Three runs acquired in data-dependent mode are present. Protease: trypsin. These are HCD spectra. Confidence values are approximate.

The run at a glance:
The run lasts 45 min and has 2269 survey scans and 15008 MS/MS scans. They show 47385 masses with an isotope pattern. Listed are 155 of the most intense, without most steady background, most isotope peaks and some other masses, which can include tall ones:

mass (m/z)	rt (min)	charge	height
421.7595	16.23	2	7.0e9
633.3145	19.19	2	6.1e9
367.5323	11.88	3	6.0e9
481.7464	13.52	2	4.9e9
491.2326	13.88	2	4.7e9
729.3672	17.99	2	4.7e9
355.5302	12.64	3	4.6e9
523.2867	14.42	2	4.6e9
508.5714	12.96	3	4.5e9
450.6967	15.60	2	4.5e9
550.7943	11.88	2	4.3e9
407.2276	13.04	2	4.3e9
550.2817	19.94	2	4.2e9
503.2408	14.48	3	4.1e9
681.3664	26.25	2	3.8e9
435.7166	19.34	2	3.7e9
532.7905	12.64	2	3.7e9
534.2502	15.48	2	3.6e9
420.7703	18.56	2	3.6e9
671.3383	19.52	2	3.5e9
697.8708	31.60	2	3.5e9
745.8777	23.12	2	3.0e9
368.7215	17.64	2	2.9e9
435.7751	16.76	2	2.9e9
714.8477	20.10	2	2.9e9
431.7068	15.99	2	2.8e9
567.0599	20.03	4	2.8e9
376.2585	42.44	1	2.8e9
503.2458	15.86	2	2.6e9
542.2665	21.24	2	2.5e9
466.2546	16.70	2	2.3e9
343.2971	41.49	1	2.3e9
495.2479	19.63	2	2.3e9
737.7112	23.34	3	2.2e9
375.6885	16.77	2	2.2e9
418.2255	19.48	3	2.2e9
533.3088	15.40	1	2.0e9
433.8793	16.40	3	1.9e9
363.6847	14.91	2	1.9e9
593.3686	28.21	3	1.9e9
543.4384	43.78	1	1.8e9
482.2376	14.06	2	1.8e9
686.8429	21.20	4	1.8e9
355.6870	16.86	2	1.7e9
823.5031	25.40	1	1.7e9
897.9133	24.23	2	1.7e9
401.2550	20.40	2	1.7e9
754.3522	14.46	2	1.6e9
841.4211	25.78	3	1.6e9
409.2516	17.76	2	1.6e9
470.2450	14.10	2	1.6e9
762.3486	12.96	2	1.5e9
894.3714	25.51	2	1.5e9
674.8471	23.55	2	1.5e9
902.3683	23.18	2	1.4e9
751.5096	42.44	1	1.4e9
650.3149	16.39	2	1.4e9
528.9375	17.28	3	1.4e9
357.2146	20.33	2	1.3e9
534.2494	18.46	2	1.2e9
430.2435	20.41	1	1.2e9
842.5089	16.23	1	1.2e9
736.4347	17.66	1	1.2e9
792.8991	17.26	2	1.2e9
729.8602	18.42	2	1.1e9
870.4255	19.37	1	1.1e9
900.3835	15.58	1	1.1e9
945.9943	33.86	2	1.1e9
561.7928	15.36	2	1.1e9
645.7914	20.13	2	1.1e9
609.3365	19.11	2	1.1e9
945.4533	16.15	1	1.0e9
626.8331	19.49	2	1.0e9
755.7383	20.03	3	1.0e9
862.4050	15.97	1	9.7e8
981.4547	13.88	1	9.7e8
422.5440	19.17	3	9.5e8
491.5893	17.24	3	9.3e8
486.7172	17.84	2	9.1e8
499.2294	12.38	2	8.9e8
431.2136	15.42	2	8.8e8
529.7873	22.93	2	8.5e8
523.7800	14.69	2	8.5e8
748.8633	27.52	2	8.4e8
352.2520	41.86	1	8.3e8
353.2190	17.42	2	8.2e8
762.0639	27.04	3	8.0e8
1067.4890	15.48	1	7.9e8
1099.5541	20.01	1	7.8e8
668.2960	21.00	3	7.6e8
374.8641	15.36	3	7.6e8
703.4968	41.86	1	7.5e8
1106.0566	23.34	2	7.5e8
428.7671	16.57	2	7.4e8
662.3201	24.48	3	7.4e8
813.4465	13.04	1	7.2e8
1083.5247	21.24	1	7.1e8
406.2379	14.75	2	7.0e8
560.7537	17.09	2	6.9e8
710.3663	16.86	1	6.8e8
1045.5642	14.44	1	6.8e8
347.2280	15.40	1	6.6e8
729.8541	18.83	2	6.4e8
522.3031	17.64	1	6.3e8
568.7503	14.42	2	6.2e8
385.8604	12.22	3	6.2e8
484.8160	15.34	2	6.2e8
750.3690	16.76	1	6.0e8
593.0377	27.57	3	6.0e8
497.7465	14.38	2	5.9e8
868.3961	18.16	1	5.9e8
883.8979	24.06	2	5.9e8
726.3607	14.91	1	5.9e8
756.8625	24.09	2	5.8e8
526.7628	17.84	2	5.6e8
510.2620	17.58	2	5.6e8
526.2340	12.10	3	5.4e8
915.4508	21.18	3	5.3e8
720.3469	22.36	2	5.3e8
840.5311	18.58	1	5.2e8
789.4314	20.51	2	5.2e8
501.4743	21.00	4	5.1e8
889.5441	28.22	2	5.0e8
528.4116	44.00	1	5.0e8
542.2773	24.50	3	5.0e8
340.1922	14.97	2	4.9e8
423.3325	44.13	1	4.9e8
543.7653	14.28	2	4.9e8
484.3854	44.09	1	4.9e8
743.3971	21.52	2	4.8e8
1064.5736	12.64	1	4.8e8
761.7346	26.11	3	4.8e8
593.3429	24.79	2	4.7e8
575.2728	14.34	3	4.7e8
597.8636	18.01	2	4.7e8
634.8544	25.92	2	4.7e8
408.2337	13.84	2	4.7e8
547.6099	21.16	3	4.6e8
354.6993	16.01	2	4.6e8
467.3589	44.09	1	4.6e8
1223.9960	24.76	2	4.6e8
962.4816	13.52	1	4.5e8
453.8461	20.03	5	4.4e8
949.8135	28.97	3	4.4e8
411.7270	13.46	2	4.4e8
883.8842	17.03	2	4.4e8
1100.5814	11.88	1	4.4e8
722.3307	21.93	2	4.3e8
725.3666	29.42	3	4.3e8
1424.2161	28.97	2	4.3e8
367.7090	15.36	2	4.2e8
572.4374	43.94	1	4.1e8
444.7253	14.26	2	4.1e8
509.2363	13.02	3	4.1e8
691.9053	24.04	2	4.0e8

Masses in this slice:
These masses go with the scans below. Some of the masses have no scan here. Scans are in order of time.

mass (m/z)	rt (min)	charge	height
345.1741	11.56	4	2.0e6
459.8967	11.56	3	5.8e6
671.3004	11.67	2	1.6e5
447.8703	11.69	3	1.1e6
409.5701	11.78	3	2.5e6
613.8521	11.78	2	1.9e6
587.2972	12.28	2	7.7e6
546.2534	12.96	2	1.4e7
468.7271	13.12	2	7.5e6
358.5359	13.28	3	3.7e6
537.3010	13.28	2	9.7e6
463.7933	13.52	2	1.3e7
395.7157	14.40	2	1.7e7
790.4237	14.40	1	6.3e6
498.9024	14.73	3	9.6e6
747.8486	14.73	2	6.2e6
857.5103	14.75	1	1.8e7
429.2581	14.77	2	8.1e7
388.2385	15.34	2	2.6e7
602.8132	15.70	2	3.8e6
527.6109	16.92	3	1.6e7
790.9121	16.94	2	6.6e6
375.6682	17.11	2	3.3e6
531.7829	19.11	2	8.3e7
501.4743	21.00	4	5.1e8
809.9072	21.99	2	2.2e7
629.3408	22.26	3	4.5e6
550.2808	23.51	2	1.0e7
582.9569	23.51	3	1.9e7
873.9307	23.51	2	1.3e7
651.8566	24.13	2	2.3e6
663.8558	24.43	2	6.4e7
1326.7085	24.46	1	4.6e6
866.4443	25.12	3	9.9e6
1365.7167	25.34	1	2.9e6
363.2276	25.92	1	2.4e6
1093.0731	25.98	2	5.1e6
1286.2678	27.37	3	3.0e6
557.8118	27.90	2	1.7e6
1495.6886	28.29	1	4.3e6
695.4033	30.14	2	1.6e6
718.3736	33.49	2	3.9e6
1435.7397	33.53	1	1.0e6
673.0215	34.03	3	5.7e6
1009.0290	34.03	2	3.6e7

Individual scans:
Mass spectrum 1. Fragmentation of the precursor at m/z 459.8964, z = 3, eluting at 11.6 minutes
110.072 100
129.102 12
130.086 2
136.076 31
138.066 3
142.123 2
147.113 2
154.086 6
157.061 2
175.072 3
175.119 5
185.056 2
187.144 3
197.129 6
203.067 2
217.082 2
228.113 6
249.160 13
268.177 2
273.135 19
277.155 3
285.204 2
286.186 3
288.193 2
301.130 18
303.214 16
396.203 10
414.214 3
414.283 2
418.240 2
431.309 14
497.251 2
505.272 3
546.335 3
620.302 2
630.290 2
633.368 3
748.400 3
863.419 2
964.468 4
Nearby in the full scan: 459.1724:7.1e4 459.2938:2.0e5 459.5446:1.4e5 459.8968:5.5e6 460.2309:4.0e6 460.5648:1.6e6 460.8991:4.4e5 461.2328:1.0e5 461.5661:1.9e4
Identified fragments: y1+ (147.113), y2+ (303.214), y3+ (431.309), y4+ (546.335), y5+ (633.368), y6+ (748.400), y7+ (863.419), y8+ (964.468), b2+ (301.130), b3+ (414.214), b5+ (630.290), y1-H2O+ (129.102), y1-NH3+ (130.086), y2-H2O+ (285.204), y2-NH3+ (286.186), y3-NH3+ (414.283), b3-H2O+ (396.203), b4-H2O+ (497.251), a2+ (273.135), int DS-CO (175.072), int DS-H2O (185.056), int DS (203.067), int TD (217.082), int YL-CO (249.160), int YL (277.155), immonium H (110.072), immonium Y (136.076)
Top hit: HYLTDDSDKRK (prob. 99%)

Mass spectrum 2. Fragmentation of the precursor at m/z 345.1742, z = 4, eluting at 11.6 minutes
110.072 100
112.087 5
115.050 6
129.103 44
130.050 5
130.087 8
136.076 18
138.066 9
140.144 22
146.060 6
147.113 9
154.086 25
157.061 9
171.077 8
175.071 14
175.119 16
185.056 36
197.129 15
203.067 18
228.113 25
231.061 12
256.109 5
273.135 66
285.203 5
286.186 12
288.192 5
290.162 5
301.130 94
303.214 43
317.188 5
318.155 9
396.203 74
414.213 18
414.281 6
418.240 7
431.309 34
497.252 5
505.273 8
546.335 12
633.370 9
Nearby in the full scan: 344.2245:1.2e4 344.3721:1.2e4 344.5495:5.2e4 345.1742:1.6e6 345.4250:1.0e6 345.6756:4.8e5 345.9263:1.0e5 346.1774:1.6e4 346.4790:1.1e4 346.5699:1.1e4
Same neutral mass as scan 1, at another charge and at about the same time. The peaks in common include that scan's b2+, b3+, y1+, y2+, y3+, y4+ and y5+.
Identified fragments: y1+ (147.113), y2+ (303.214), y3+ (431.309), y4+ (546.335), y5+ (633.370), y5++ (317.188), b2+ (301.130), b3+ (414.213), y1-H2O+ (129.103), y1-NH3+ (130.087), y2-H2O+ (285.203), y2-NH3+ (286.186), y3-NH3+ (414.281), b3-H2O+ (396.203), b4-H2O+ (497.252), a2+ (273.135), int DS-CO (175.071), int DS-H2O (185.056), int DS (203.067), int DD (231.061), immonium H (110.072), immonium R-NH3 (112.087), immonium Y (136.076)
Top hit: HYLTDDSDKRK (prob. 99%)

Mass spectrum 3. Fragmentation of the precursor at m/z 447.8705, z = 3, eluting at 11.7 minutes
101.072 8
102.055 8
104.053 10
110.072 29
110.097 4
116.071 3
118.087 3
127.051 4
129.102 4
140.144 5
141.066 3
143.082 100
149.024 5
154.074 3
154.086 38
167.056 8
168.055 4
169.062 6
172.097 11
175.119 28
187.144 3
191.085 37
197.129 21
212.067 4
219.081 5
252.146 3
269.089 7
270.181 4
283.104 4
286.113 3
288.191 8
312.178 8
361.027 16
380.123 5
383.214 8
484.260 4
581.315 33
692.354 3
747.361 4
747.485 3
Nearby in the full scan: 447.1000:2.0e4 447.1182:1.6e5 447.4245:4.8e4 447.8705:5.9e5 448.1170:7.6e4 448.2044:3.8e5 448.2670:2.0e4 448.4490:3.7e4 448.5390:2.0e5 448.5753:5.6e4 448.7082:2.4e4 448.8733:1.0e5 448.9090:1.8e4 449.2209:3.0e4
Identified fragments: y1+ (175.119), y2+ (312.178), y3+ (383.214), y4+ (484.260), y5+ (581.315), b2+ (219.081), y6-NH3+ (692.354), a2+ (191.085), int GNN (286.113), immonium Q (101.072), immonium E (102.055), immonium M (104.053), immonium H (110.072)
Top hit: SMEGNNQPTAHR (prob. 99%)

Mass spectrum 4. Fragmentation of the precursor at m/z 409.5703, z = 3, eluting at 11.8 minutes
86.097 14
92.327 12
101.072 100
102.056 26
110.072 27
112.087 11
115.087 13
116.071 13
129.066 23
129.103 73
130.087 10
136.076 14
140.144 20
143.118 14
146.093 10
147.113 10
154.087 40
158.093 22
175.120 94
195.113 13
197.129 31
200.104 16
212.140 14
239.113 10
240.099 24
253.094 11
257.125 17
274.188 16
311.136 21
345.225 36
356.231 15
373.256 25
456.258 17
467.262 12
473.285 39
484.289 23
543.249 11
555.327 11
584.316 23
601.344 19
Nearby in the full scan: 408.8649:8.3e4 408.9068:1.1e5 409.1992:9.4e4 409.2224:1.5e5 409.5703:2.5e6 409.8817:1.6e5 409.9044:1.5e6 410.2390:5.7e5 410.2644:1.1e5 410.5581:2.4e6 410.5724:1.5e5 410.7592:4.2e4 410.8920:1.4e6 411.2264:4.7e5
Identified fragments: y1+ (175.120), y2+ (274.188), y3+ (345.225), y4+ (473.285), y5+ (601.344), b3+ (356.231), b4+ (484.289), b5+ (555.327), y1-NH3+ (158.093), y4-NH3+ (456.258), y5-NH3+ (584.316), b4-NH3+ (467.262), immonium Q (101.072), immonium R-NH3 (112.087)
Top hit: KVQQAAQQAVR (prob. 99%)

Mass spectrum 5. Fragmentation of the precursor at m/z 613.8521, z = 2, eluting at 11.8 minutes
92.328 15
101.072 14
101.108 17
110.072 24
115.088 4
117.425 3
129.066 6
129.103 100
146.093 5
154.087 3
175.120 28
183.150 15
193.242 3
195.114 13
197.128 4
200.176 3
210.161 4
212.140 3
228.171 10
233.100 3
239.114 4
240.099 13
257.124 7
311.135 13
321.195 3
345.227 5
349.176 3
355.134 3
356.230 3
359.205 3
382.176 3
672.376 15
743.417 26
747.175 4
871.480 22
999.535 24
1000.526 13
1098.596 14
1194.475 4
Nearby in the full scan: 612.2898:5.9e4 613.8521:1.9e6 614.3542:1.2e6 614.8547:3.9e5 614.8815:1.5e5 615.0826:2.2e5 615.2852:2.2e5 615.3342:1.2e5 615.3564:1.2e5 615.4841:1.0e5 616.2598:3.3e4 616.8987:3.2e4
Same neutral mass as scan 4, in a different charge state and at about the same time. The peaks in common include that scan's b3+, y1+ and y3+.
Identified fragments: y1+ (175.120), y3+ (345.227), y6+ (672.376), y7+ (743.417), y8+ (871.480), y9+ (999.535), y10+ (1098.596), b2+ (228.171), b3+ (356.230), b2-H2O+ (210.161), a1+ (101.108), a2+ (200.176), immonium Q (101.072)
Top hit: KVQQAAQQAVR (prob. 99%)

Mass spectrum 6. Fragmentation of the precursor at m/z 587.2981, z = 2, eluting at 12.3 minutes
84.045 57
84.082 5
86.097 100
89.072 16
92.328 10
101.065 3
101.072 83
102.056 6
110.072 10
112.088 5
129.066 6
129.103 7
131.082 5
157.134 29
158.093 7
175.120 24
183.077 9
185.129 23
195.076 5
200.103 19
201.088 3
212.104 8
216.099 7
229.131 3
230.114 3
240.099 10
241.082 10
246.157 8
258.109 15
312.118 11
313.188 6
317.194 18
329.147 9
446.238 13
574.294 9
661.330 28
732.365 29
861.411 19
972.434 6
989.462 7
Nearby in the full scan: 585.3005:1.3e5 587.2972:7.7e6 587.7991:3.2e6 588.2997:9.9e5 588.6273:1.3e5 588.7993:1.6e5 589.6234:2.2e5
Identified fragments: y1+ (175.120), y2+ (246.157), y3+ (317.194), y4+ (446.238), y5+ (574.294), y6+ (661.330), y7+ (732.365), y8+ (861.411), y9+ (989.462), b2+ (185.129), b3+ (313.188), y1-NH3+ (158.093), y2-NH3+ (229.131), y9-NH3+ (972.434), a2+ (157.134), int EA-H2O (183.077), int AQ (200.103), int EA (201.088), int SQ (216.099), int QE-CO (230.114), int QE-H2O (240.099), int QE (258.109), int AQE (329.147), immonium E-H2O (84.045), immonium L/I (86.097), immonium Q (101.072), immonium E (102.056), immonium R-NH3 (112.088)
Top hit: LAQEASQEAAR (prob. 99%)

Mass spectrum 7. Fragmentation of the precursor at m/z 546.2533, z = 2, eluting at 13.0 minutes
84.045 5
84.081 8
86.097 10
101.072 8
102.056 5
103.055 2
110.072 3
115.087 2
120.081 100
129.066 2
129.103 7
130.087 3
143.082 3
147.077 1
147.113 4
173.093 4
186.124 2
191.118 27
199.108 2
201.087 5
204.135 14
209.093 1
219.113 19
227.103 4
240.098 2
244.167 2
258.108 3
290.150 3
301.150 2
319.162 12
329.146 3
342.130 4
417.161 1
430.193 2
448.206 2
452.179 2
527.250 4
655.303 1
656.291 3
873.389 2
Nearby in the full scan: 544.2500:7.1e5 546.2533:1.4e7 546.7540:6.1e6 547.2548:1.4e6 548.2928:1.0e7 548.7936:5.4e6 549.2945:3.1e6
Identified fragments: y1+ (147.113), y2+ (204.135), y8+ (873.389), b2+ (219.113), b3+ (290.150), y1-H2O+ (129.103), y1-NH3+ (130.087), y2-H2O+ (186.124), y3-NH3+ (301.150), y4-NH3+ (430.193), y5-NH3+ (527.250), y6-H2O+ (655.303), y6-NH3+ (656.291), a2+ (191.118), int AA-CO (115.087), int AA (143.082), int AE-CO (173.093), int EP-CO (199.108), int AE (201.087), int EP-H2O (209.093), int EP (227.103), immonium E-H2O (84.045), immonium K-NH3 (84.081), immonium E (102.056), immonium F (120.081)
Top hit: FAAEEPENGK (prob. 90%)

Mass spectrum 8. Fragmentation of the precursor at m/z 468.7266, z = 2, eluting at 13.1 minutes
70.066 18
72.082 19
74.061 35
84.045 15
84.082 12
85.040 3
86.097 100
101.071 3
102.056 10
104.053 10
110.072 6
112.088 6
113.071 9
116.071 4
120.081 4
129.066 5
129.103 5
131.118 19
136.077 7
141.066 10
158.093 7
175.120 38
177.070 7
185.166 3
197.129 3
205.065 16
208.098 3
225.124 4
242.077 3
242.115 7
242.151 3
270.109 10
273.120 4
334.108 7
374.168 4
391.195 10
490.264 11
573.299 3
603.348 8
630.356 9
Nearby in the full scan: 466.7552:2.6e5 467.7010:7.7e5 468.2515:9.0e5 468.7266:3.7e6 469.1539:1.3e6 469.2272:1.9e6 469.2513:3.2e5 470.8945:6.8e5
Identified fragments: y1+ (175.120), y3+ (391.195), y4+ (490.264), y5+ (603.348), b2+ (205.065), b3+ (334.108), y1-NH3+ (158.093), y2-NH3+ (273.120), y3-NH3+ (374.168), b2-CH4SO+ (141.066), b3-CH4SO+ (270.109), a2+ (177.070), immonium V (72.082), immonium T (74.061), immonium E-H2O (84.045), immonium L/I (86.097), immonium E (102.056), immonium M (104.053), immonium R-NH3 (112.088)
Top hit: M[+15.9949]GEIVTDR (prob. 99%)

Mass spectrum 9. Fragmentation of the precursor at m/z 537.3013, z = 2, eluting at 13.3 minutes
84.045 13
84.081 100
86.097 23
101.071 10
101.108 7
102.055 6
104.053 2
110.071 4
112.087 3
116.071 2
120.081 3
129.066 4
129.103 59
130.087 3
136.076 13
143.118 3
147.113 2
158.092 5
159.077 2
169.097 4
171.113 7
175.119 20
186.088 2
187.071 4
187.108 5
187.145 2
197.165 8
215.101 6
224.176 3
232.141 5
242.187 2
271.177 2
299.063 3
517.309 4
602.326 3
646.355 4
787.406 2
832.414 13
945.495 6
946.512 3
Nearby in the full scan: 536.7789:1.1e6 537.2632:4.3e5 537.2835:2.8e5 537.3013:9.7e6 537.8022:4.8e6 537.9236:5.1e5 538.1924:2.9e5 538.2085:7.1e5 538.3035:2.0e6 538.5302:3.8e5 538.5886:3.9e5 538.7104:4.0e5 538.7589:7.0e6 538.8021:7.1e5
Identified fragments: y1+ (175.119), y5+ (517.309), y6+ (646.355), y8+ (832.414), y9+ (945.495), b2+ (242.187), y1-NH3+ (158.092), y2-NH3+ (271.177), b2-H2O+ (224.176), a1+ (101.108), immonium E-H2O (84.045), immonium K-NH3 (84.081), immonium L/I (86.097), immonium E (102.055), immonium R-NH3 (112.087)
Top hit: KLGEEGATLR (prob. 99%)

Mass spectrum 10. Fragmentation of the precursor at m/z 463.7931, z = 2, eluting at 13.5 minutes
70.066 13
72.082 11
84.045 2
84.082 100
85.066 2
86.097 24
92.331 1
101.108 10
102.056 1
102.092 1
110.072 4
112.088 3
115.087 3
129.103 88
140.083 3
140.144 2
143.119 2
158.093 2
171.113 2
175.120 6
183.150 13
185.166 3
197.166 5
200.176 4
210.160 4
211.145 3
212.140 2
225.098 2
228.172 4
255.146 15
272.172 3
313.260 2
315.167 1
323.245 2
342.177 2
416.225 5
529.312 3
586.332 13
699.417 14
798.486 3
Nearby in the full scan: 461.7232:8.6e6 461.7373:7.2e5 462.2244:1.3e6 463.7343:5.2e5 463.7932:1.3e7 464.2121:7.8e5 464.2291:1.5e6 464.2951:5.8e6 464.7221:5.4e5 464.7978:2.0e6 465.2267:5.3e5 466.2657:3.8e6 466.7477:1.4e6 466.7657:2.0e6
Identified fragments: y1+ (175.120), y2+ (272.172), y4+ (416.225), y5+ (529.312), y6+ (586.332), y7+ (699.417), y8+ (798.486), b2+ (228.172), y1-NH3+ (158.093), y2-NH3+ (255.146), y3-NH3+ (342.177), b2-H2O+ (210.160), b2-NH3+ (211.145), b3-H2O+ (323.245), a1+ (101.108), a2+ (200.176), a3+ (313.260), int GIGS (315.167), immonium P (70.066), immonium V (72.082), immonium K-NH3 (84.082), immonium L/I (86.097), immonium R-NH3 (112.088)
Top hit: KVIGIGSPR (prob. 99%)

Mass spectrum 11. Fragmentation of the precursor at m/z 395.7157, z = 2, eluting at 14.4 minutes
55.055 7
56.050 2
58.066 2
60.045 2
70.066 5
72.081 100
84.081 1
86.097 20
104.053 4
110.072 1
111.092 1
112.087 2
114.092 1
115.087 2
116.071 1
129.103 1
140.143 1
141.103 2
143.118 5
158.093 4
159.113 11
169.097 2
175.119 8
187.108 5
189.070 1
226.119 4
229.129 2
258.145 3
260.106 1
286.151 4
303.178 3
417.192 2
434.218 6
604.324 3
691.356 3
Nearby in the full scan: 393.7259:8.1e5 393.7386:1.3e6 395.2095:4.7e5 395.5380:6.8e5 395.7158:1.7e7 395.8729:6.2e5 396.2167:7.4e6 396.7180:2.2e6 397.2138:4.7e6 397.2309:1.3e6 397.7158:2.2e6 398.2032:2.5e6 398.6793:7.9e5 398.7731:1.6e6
Identified fragments: y1+ (175.119), y3+ (303.178), y4+ (434.218), y6+ (604.324), y7+ (691.356), b2+ (187.108), y1-NH3+ (158.093), y2-NH3+ (229.129), y3-NH3+ (286.151), y4-NH3+ (417.192), b2-H2O+ (169.097), b3-H2O+ (226.119), a2+ (159.113), int MG (189.070), int SGI (258.145), int MGA (260.106), immonium S (60.045), immonium V (72.081), immonium L/I (86.097), immonium M (104.053), immonium R-NH3 (112.087)
Top hit: VSGIMGAR (prob. 99%)

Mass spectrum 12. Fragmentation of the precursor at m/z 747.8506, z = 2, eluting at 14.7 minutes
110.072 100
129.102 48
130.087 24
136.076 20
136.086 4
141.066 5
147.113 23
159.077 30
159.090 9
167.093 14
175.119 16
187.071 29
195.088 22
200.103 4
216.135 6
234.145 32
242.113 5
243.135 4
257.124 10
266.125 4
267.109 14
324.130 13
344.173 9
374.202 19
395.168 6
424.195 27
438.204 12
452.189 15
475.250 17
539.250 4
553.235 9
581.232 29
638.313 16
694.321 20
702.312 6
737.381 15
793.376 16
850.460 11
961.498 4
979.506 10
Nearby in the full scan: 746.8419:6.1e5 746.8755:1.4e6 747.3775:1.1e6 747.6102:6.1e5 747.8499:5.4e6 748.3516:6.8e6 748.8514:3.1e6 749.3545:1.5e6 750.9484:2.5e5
Identified fragments: y1+ (147.113), y2+ (234.145), y4+ (438.204), y5+ (539.250), y6+ (702.312), b2+ (187.071), b5+ (452.189), b6+ (581.232), b7+ (694.321), y1-H2O+ (129.102), y1-NH3+ (130.087), y2-H2O+ (216.135), y4-CH4SO+ (374.202), y5-CH4SO+ (475.250), y6-CH4SO+ (638.313), y7-CH4SO+ (737.381), y9-CH4SO+ (979.506), a2+ (159.077), a5+ (424.195), a6+ (553.235), int GH-CO (167.093), int GH (195.088), int AAG (200.103), int EL (243.135), int AGH (266.125), int HE (267.109), int GHE (324.130), int AGHE (395.168), immonium H (110.072), immonium Y (136.076)
Top hit: DAAGHELVYTGM[+15.9949]SK (prob. 99%)

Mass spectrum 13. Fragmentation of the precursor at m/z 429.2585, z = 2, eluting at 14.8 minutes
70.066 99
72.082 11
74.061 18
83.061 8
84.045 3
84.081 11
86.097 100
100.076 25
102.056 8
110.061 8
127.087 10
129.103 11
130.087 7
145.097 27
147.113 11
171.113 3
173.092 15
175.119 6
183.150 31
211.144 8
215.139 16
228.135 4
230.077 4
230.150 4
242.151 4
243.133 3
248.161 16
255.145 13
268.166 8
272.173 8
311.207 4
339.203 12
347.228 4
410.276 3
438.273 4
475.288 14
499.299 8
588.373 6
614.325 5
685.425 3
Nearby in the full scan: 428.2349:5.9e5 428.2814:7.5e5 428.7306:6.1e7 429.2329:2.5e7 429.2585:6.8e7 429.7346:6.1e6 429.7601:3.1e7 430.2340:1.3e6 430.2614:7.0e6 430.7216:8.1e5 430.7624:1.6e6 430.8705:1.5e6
Identified fragments: y1+ (147.113), y2+ (248.161), y3+ (347.228), y5+ (475.288), y6+ (588.373), y7+ (685.425), b2+ (173.092), y1-H2O+ (129.103), y1-NH3+ (130.087), y2-H2O+ (230.150), a2+ (145.097), a3+ (242.151), int LG (171.113), int PL-CO (183.150), int PL (211.144), int GAV (228.135), int PLG (268.166), int PLGA (339.203), int PLGAV (438.273), immonium P (70.066), immonium V (72.082), immonium T (74.061), immonium K-NH3 (84.081), immonium L/I (86.097)
Top hit: ATPLGAVTK (prob. 99%)

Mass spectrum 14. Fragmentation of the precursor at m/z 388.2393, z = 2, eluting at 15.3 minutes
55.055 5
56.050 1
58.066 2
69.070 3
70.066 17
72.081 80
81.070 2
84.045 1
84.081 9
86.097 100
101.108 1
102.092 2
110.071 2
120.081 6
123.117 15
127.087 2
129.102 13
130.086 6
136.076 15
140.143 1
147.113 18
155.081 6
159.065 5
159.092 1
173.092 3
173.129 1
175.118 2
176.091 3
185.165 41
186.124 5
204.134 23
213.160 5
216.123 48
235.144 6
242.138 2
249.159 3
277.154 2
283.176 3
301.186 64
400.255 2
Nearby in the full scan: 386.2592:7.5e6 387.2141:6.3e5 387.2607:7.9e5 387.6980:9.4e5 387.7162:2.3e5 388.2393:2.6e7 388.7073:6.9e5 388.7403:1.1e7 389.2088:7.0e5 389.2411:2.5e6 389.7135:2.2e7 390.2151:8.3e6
Identified fragments: y1+ (147.113), y2+ (204.134), y3+ (301.186), y4+ (400.255), b2+ (213.160), y1-H2O+ (129.102), y1-NH3+ (130.086), y2-H2O+ (186.124), y3-H2O+ (283.176), a2+ (185.165), int PG-CO (127.087), int PG (155.081), int IY-CO (249.159), int IY (277.154), immonium P (70.066), immonium V (72.081), immonium K-NH3 (84.081), immonium L/I (86.097), immonium K (101.108), immonium Y (136.076)
Top hit: VIYVPGK (prob. 98%)

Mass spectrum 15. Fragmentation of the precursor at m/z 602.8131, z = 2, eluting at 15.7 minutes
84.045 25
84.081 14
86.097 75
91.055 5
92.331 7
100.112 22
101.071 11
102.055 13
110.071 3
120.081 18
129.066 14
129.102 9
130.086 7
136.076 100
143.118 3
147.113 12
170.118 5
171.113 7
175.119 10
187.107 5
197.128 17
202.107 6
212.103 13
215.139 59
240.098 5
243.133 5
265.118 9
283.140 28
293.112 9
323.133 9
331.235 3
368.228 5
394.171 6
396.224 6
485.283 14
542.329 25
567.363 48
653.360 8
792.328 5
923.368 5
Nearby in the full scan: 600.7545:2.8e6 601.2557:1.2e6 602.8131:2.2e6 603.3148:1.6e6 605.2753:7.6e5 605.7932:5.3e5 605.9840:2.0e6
Identified fragments: y1+ (147.113), y3+ (331.235), y5+ (542.329), b2+ (243.133), y1-H2O+ (129.102), y1-NH3+ (130.086), y6-NH3+ (653.360), a1+ (102.055), a2+ (215.139), int PN (212.103), int YE-CO (265.118), int PNA (283.140), int YE (293.112), int PNAI (396.224), immonium E-H2O (84.045), immonium K-NH3 (84.081), immonium L/I (86.097), immonium Q (101.071), immonium Y (136.076)
Top hit: EIYEQPNAIK (prob. 90%)

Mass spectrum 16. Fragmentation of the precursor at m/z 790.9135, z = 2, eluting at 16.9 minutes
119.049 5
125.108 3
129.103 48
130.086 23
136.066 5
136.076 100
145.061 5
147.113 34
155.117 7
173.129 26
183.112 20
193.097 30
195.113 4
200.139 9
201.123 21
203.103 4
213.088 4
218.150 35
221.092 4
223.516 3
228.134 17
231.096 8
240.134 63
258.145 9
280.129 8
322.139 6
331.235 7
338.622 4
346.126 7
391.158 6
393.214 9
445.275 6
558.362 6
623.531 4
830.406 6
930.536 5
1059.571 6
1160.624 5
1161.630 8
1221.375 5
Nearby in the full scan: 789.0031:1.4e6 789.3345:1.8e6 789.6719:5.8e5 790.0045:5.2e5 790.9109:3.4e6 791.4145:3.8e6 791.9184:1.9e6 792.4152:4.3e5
Identified fragments: y1+ (147.113), y2+ (218.150), y3+ (331.235), y4+ (445.275), y5+ (558.362), y9+ (1059.571), y10+ (1160.624), b2+ (201.123), b3+ (258.145), y1-H2O+ (129.103), y1-NH3+ (130.086), y2-H2O+ (200.139), b2-H2O+ (183.112), b3-H2O+ (240.134), a2+ (173.129), int SG (145.061), int GY-CO (193.097), int TE-CO (203.103), int TE-H2O (213.088), int GY (221.092), int LN (228.134), int TE (231.096), int GYT (322.139), int TED (346.126), immonium Y (136.076)
Top hit: LSGYTEDEKLNIAK (prob. 99%)

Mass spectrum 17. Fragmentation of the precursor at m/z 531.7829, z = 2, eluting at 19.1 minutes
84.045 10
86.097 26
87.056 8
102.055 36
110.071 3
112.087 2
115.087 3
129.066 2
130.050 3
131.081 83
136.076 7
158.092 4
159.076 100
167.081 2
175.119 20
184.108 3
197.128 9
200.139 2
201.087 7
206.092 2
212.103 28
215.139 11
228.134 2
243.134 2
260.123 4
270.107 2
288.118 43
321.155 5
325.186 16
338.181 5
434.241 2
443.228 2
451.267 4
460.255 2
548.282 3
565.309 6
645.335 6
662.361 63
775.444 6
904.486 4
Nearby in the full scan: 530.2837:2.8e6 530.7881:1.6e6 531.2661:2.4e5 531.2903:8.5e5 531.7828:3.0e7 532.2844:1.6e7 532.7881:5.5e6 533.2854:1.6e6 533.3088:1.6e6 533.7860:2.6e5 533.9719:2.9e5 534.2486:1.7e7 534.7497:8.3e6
Identified fragments: y1+ (175.119), y2+ (338.181), y3+ (451.267), y4+ (565.309), y5+ (662.361), y6+ (775.444), y7+ (904.486), b2+ (159.076), b3+ (288.118), y1-NH3+ (158.092), y2-NH3+ (321.155), y3-NH3+ (434.241), y4-NH3+ (548.282), y5-NH3+ (645.335), b3-H2O+ (270.107), a2+ (131.081), a3+ (260.123), int PN-CO (184.108), int NI-CO (200.139), int AE (201.087), int PN (212.103), int EI-CO (215.139), int NI (228.134), int EI (243.134), int IPN (325.186), immonium E-H2O (84.045), immonium L/I (86.097), immonium N (87.056), immonium E (102.055), immonium R-NH3 (112.087), immonium Y (136.076)
Top hit: SAEIPNIYR (prob. 50%); alternatively SAEIPNLYR (prob. 50%)
Mass alone cannot separate the I and L versions.

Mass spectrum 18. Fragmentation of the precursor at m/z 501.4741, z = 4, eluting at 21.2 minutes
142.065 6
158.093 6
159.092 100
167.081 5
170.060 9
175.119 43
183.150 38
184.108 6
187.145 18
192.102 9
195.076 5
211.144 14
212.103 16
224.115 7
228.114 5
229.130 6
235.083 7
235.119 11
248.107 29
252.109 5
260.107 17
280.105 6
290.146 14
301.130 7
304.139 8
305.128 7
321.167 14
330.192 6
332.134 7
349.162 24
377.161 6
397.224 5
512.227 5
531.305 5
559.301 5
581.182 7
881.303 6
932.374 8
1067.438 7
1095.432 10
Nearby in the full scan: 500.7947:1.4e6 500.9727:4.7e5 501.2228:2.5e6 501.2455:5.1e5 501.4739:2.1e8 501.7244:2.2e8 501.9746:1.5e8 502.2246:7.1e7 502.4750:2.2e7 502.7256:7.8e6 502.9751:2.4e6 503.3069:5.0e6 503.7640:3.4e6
Identified fragments: -
Top hit: none found

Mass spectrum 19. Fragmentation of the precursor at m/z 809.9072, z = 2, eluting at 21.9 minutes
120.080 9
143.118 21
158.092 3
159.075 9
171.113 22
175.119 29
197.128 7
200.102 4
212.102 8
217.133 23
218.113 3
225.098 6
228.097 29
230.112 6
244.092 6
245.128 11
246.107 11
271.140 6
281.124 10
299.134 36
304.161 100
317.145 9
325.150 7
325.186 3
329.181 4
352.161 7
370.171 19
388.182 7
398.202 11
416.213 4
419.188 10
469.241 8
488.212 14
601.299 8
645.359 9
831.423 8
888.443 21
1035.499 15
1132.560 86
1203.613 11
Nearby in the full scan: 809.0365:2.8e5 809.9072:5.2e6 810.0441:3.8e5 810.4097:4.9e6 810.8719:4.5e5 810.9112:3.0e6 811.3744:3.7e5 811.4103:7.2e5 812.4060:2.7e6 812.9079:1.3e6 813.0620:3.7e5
Identified fragments: y1+ (175.119), y2+ (304.161), y3+ (419.188), y5+ (645.359), y7+ (831.423), y8+ (888.443), y9+ (1035.499), y10+ (1132.560), y11+ (1203.613), b2+ (171.113), b5+ (416.213), y1-NH3+ (158.092), b5-H2O+ (398.202), b6-H2O+ (469.241), a2+ (143.118), int AS (159.075), int GTA-H2O (212.102), int PF-CO (217.133), int SGT-H2O (228.097), int GTA (230.112), int GGE (244.092), int PF (245.128), int SGT (246.107), int ASGT (317.145), int PFGGE (488.212), int PFGGEI (601.299), immonium F (120.080)
Top hit: VASGTAPFGGEIIDER (prob. 99%)

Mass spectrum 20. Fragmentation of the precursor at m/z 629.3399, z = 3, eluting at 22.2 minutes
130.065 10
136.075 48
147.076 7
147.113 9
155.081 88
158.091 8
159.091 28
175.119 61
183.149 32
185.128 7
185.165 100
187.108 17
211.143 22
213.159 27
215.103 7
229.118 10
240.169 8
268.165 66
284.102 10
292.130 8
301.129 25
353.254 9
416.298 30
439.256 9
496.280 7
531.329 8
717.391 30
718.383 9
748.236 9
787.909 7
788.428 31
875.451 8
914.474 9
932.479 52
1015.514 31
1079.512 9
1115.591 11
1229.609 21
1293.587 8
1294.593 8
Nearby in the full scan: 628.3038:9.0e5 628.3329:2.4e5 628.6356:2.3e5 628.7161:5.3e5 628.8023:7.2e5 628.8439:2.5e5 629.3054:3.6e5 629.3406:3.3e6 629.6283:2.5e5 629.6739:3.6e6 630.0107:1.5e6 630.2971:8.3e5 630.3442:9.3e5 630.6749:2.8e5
Identified fragments: y1+ (175.119), y3+ (416.298), y4+ (531.329), y6+ (717.391), y7+ (788.428), y8+ (875.451), y9+ (932.479), y10+ (1079.512), y12+ (1293.587), b2+ (213.159), y1-NH3+ (158.091), y9-H2O+ (914.474), y10-CH4SO+ (1015.514), y12-CH4SO+ (1229.609), a2+ (185.165), int GP (155.081), int PL-CO (183.149), int DV-CO (187.108), int PL (211.143), int DV (215.103), int ID (229.118), int GPL (268.165), int PLID (439.256), y12+ M+1 (1294.593)
Top hit: LVGPLIDVM[+15.9949]GSAGEDLKR (prob. 99%)

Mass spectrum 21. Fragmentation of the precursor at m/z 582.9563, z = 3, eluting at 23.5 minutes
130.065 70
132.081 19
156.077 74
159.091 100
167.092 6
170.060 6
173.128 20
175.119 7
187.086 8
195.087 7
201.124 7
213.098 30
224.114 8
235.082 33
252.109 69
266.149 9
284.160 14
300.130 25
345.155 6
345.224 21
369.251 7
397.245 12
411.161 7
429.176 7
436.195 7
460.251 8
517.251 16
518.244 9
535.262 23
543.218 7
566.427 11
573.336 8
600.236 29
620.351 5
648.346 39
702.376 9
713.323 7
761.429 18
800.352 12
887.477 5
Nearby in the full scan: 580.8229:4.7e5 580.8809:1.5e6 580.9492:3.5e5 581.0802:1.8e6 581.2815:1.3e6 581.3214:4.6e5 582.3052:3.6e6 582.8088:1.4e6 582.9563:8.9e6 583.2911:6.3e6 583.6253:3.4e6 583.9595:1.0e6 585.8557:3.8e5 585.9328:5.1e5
Identified fragments: y1+ (156.077), y2+ (213.098), y3+ (300.130), y4+ (429.176), y5+ (543.218), y6+ (600.236), y7+ (713.323), y8+ (800.352), b2+ (252.109), b4+ (436.195), b5+ (535.262), b6+ (648.346), b7+ (761.429), y2-H2O+ (195.087), y4-H2O+ (411.161), b2-NH3+ (235.082), b5-H2O+ (517.251), a2+ (224.114), a6+ (620.351), int SL-CO (173.128), int SL (201.124), int PSV-H2O (266.149), int PSV (284.160), int PSVI (397.245), immonium W (159.091)
Top hit: NHPSVIIWSLGNESGH (prob. 99%)

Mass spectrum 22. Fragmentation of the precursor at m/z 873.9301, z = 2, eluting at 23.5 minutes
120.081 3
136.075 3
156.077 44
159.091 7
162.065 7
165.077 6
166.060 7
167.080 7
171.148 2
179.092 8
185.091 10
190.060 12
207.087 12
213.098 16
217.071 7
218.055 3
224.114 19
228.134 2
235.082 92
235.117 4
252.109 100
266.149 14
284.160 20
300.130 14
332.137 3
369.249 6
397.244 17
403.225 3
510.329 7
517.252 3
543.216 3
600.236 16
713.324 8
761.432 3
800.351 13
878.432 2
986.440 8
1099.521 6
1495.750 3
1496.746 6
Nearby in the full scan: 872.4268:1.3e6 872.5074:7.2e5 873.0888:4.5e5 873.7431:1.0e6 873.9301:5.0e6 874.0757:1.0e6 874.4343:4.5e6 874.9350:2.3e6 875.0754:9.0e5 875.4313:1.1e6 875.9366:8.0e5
The same neutral mass as scan 21, in a different charge state and at about the same time. Shared peaks include scan 21's b7+, y1+, y2+, y3+, y5+, y6+, y7+ and y8+.
Identified fragments: y1+ (156.077), y2+ (213.098), y3+ (300.130), y5+ (543.216), y6+ (600.236), y7+ (713.324), y8+ (800.351), y9+ (986.440), y10+ (1099.521), y14+ (1495.750), b2+ (252.109), b7+ (761.432), b2-NH3+ (235.082), b3-NH3+ (332.137), b5-H2O+ (517.252), a2+ (224.114), int PS-H2O (167.080), int PS (185.091), int HP (235.117), int PSV-H2O (266.149), int PSV (284.160), int PSVI (397.244), int PSVII (510.329), immonium W (159.091)
Top hit: NHPSVIIWSLGNESGH (prob. 99%)

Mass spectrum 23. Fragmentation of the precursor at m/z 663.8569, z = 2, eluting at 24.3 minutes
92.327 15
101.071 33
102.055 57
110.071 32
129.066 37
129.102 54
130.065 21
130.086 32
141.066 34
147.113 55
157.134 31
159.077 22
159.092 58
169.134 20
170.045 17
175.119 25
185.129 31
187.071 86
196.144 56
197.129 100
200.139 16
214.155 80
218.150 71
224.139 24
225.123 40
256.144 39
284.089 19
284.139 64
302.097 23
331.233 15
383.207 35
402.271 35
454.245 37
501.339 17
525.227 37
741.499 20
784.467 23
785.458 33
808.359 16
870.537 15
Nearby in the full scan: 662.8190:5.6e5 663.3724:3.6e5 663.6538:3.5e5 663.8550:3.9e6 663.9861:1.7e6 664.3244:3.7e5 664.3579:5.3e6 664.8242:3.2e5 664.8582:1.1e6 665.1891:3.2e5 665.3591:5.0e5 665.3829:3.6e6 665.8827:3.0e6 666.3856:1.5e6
Identified fragments: y1+ (147.113), y2+ (218.150), y3+ (331.233), y4+ (402.271), y5+ (501.339), y7+ (784.467), y1-H2O+ (129.102), y1-NH3+ (130.086), y2-H2O+ (200.139), b2-H2O+ (224.139), b2-NH3+ (225.123), b5-H2O+ (525.227), b7-H2O+ (808.359), a1+ (101.071), a2+ (214.155), int GED-H2O (284.089), int GED (302.097), int PWV (383.207), int PWVA (454.245), immonium E (102.055), immonium W (159.092)
Top hit: QLGEDPWVAIAK (prob. 99%)

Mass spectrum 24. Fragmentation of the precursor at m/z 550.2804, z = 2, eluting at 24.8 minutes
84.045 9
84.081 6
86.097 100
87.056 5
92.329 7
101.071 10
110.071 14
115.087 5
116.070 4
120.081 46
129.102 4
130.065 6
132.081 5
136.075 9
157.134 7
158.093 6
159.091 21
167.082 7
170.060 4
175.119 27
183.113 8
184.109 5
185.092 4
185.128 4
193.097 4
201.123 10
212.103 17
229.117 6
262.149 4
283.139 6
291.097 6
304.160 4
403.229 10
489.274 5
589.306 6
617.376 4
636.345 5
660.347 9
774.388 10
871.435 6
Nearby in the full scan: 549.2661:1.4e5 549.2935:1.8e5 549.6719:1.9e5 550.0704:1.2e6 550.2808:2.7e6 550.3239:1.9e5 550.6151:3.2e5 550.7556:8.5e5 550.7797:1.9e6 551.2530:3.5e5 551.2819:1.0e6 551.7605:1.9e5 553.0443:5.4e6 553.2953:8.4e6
Identified fragments: y1+ (175.119), y2+ (304.160), y3+ (403.229), y4+ (589.306), y5+ (660.347), y6+ (774.388), y7+ (871.435), b2+ (229.117), y1-NH3+ (158.093), a2+ (201.123), int PN-CO (184.109), int PN (212.103), int PNA (283.139), immonium E-H2O (84.045), immonium L/I (86.097), immonium N (87.056), immonium W (159.091)
Top hit: IDPNAWVER (prob. 99%)

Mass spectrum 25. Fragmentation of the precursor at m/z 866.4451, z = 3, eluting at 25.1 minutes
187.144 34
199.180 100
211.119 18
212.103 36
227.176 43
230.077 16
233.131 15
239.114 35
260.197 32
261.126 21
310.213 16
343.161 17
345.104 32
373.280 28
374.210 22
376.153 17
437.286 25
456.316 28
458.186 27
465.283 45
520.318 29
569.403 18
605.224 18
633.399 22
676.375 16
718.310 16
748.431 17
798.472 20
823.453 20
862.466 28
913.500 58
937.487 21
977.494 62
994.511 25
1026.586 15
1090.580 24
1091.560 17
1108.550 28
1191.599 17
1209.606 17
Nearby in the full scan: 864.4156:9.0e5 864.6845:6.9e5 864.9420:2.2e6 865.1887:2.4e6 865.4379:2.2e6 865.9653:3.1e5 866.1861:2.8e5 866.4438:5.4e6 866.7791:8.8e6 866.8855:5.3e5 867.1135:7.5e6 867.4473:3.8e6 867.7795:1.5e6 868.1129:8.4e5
Identified fragments: -
Top hit: no peptide assigned

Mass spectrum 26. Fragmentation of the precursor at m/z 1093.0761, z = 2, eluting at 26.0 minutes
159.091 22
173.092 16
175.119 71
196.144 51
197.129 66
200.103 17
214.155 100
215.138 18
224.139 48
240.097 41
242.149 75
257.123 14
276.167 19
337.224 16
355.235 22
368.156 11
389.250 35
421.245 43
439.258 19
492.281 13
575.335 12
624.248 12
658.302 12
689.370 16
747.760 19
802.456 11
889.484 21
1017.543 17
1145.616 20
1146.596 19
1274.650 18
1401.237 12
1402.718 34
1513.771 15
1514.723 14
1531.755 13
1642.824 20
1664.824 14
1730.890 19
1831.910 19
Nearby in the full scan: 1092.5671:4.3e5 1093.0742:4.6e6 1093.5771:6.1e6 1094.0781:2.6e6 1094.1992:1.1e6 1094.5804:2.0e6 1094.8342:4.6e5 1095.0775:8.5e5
Identified fragments: y1+ (175.119), y2+ (276.167), y3+ (389.250), y4+ (575.335), y5+ (689.370), y6+ (802.456), y7+ (889.484), y8+ (1017.543), y9+ (1145.616), y10+ (1274.650), y11+ (1402.718), b2+ (242.149), b3+ (355.235), b2-H2O+ (224.139), b3-H2O+ (337.224), b4-NH3+ (439.258), a2+ (214.155), int TA (173.092), int IT-H2O (197.129), int AQ (200.103), int IT (215.138), int QQ (257.123), immonium W (159.091)
Top hit: QLITAQQQEQQSLNWLTR (prob. 50%); alternatively QLLTAQQQEQQSLNWLTR (prob. 50%)
Mass alone cannot separate the I and L versions.

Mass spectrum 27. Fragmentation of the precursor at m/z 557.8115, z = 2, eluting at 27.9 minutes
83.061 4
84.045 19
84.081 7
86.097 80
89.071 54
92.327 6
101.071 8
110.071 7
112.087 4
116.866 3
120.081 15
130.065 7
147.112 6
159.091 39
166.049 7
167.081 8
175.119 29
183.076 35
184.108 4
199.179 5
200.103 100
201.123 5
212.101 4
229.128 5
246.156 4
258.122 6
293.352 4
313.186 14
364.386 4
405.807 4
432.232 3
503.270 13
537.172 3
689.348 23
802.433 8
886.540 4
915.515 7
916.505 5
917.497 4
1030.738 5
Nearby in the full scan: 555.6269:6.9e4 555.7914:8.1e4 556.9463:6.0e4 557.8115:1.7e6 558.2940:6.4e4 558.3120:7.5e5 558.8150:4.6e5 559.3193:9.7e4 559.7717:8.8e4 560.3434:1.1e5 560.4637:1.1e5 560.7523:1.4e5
Identified fragments: y1+ (175.119), y2+ (246.156), y3+ (432.232), y4+ (503.270), y5+ (689.348), y6+ (802.433), y7+ (915.515), b2+ (200.103), b3+ (313.186), y2-NH3+ (229.128), b2-NH3+ (183.076), int WA (258.122), immonium Q-NH3 (84.045), immonium L/I (86.097), immonium Q (101.071), immonium R-NH3 (112.087), immonium W (159.091)
Top hit: AQLLWAWAR (prob. 99%)

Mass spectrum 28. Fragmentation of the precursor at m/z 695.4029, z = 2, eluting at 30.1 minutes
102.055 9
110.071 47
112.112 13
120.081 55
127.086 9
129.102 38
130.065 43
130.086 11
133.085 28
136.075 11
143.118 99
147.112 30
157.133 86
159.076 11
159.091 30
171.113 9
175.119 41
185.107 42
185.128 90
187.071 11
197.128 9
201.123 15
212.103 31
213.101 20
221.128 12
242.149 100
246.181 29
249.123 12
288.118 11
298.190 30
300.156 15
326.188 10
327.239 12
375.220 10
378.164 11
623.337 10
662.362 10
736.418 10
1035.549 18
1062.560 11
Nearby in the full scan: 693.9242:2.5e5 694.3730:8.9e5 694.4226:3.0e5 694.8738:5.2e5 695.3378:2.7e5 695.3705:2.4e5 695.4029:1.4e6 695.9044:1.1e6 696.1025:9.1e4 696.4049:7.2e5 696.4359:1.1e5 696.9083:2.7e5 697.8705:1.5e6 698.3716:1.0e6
Identified fragments: y1+ (147.112), y2+ (246.181), y3+ (375.220), y5+ (623.337), y6+ (736.418), b2+ (185.128), b3+ (242.149), y1-H2O+ (129.102), y1-NH3+ (130.086), a2+ (157.133), int IGE (300.156), int TFE (378.164), immonium E (102.055), immonium F (120.081)
Top hit: LAGIGELITFEVK (prob. 99%)

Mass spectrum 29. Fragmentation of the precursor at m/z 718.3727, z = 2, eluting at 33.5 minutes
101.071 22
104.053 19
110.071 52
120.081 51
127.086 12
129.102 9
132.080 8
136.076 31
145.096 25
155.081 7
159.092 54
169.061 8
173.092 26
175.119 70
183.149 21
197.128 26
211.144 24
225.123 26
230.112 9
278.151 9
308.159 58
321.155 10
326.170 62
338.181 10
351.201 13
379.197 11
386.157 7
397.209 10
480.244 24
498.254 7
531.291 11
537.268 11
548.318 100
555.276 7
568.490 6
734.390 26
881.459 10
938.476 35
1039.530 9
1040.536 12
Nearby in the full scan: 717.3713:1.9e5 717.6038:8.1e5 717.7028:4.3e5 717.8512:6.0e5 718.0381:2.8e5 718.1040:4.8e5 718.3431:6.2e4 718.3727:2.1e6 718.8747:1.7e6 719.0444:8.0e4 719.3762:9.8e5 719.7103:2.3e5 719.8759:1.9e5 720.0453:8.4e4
Identified fragments: y1+ (175.119), y2+ (338.181), y4+ (548.318), y5+ (734.390), y6+ (881.459), y7+ (938.476), y8+ (1039.530), b2+ (225.123), b3+ (326.170), b4+ (397.209), b5+ (498.254), b6+ (555.276), y2-NH3+ (321.155), y4-NH3+ (531.291), b3-H2O+ (308.159), b4-H2O+ (379.197), b5-H2O+ (480.244), b6-H2O+ (537.268), a2+ (197.128), int TA-CO (145.096), int TA-H2O (155.081), int TA (173.092), int PL-CO (183.149), int PL (211.144), int ATG (230.112), immonium Q (101.071), immonium F (120.081), immonium Y (136.076), immonium W (159.092)
Top hit: [-17.0265]-QLTATGFWPLYR (prob. 99%)

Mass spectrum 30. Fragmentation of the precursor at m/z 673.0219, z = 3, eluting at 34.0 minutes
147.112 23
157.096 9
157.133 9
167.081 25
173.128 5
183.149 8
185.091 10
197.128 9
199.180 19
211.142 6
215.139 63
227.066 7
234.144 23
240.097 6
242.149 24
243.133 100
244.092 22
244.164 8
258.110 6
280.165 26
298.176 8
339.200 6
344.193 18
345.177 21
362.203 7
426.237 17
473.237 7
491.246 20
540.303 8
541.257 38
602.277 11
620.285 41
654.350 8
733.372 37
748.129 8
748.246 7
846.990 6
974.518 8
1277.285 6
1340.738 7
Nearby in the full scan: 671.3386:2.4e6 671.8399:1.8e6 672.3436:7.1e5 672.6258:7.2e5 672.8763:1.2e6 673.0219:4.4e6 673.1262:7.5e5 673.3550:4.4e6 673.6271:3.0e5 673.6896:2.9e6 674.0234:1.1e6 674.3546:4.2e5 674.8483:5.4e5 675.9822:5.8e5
Identified fragments: y1+ (147.112), y2+ (234.144), y3+ (362.203), y4+ (491.246), y5+ (620.285), y6+ (733.372), y9+ (974.518), b2+ (243.133), b5+ (540.303), y3-H2O+ (344.193), y3-NH3+ (345.177), y4-H2O+ (473.237), y5-H2O+ (602.277), a2+ (215.139), int PS-CO (157.096), int PS-H2O (167.081), int LP-CO (183.149), int PS (185.091), int LP (211.142), int EQ-H2O (240.097), int LQ (242.149), int QD (244.092), int EQ (258.110), int LPS-H2O (280.165), int LPS (298.176), int PSLQ (426.237), int PSLQD (541.257)
Top hit: LELPSLQDFGALLEEQSK (prob. 99%)

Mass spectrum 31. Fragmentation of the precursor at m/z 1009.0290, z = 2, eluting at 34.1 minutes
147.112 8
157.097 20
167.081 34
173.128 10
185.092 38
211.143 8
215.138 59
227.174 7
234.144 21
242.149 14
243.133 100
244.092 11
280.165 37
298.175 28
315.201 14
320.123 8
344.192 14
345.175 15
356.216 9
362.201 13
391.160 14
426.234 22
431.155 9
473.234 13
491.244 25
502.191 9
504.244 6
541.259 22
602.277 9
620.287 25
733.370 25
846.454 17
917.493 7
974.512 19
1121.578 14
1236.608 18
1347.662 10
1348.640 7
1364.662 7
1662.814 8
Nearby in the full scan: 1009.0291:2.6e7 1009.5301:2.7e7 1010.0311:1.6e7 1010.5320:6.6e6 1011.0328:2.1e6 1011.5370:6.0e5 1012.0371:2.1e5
Same neutral mass as scan 30, at another charge and at about the same time. Recurring here: that scan's b2+, y1+, y2+, y3+, y4+, y5+, y6+ and y9+.
Identified fragments: y1+ (147.112), y2+ (234.144), y3+ (362.201), y4+ (491.244), y5+ (620.287), y6+ (733.370), y7+ (846.454), y8+ (917.493), y9+ (974.512), y10+ (1121.578), y11+ (1236.608), y12+ (1364.662), b2+ (243.133), b3+ (356.216), y3-H2O+ (344.192), y3-NH3+ (345.175), y4-H2O+ (473.234), y5-H2O+ (602.277), a2+ (215.138), int PS-CO (157.097), int PS-H2O (167.081), int PS (185.092), int LP (211.143), int LL (227.174), int LQ (242.149), int QD (244.092), int LPS-H2O (280.165), int LPS (298.175), int DFG (320.123), int QDF (391.160), int PSLQ (426.234), int LQDF (504.244), int PSLQD (541.259)
Top hit: LELPSLQDFGALLEEQSK (prob. 99%)

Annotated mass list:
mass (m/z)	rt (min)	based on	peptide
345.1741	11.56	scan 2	HYLTDDSDKRK
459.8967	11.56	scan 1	HYLTDDSDKRK
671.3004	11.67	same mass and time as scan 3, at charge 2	SMEGNNQPTAHR
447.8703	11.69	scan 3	SMEGNNQPTAHR
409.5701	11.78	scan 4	KVQQAAQQAVR
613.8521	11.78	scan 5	KVQQAAQQAVR
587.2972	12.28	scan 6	LAQEASQEAAR
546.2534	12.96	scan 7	FAAEEPENGK
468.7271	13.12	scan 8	M[+15.9949]GEIVTDR
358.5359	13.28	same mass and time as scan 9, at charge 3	KLGEEGATLR
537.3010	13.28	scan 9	KLGEEGATLR
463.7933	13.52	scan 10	KVIGIGSPR
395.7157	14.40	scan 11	VSGIMGAR
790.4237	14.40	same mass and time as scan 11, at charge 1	VSGIMGAR
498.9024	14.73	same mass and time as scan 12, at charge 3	DAAGHELVYTGM[+15.9949]SK
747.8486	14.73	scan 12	DAAGHELVYTGM[+15.9949]SK
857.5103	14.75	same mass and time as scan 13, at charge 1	ATPLGAVTK
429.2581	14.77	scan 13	ATPLGAVTK
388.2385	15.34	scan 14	VIYVPGK
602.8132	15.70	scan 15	EIYEQPNAIK
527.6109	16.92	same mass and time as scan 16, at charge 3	LSGYTEDEKLNIAK
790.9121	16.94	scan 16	LSGYTEDEKLNIAK
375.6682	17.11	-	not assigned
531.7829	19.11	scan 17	SAEIPNIYR (I or L uncertain)
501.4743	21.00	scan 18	not assigned
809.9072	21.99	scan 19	VASGTAPFGGEIIDER
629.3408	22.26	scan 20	LVGPLIDVM[+15.9949]GSAGEDLKR
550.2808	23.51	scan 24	IDPNAWVER
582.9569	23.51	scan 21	NHPSVIIWSLGNESGH
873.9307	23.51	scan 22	NHPSVIIWSLGNESGH
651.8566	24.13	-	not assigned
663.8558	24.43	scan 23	QLGEDPWVAIAK
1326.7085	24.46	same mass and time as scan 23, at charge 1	QLGEDPWVAIAK
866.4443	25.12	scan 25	not assigned
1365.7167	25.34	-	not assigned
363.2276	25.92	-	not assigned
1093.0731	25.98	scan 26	QLITAQQQEQQSLNWLTR (I or L uncertain)
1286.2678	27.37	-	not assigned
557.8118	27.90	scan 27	AQLLWAWAR
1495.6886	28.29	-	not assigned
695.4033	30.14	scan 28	LAGIGELITFEVK
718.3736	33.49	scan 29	[-17.0265]-QLTATGFWPLYR
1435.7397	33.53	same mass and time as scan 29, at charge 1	[-17.0265]-QLTATGFWPLYR
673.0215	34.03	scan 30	LELPSLQDFGALLEEQSK
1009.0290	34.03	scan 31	LELPSLQDFGALLEEQSK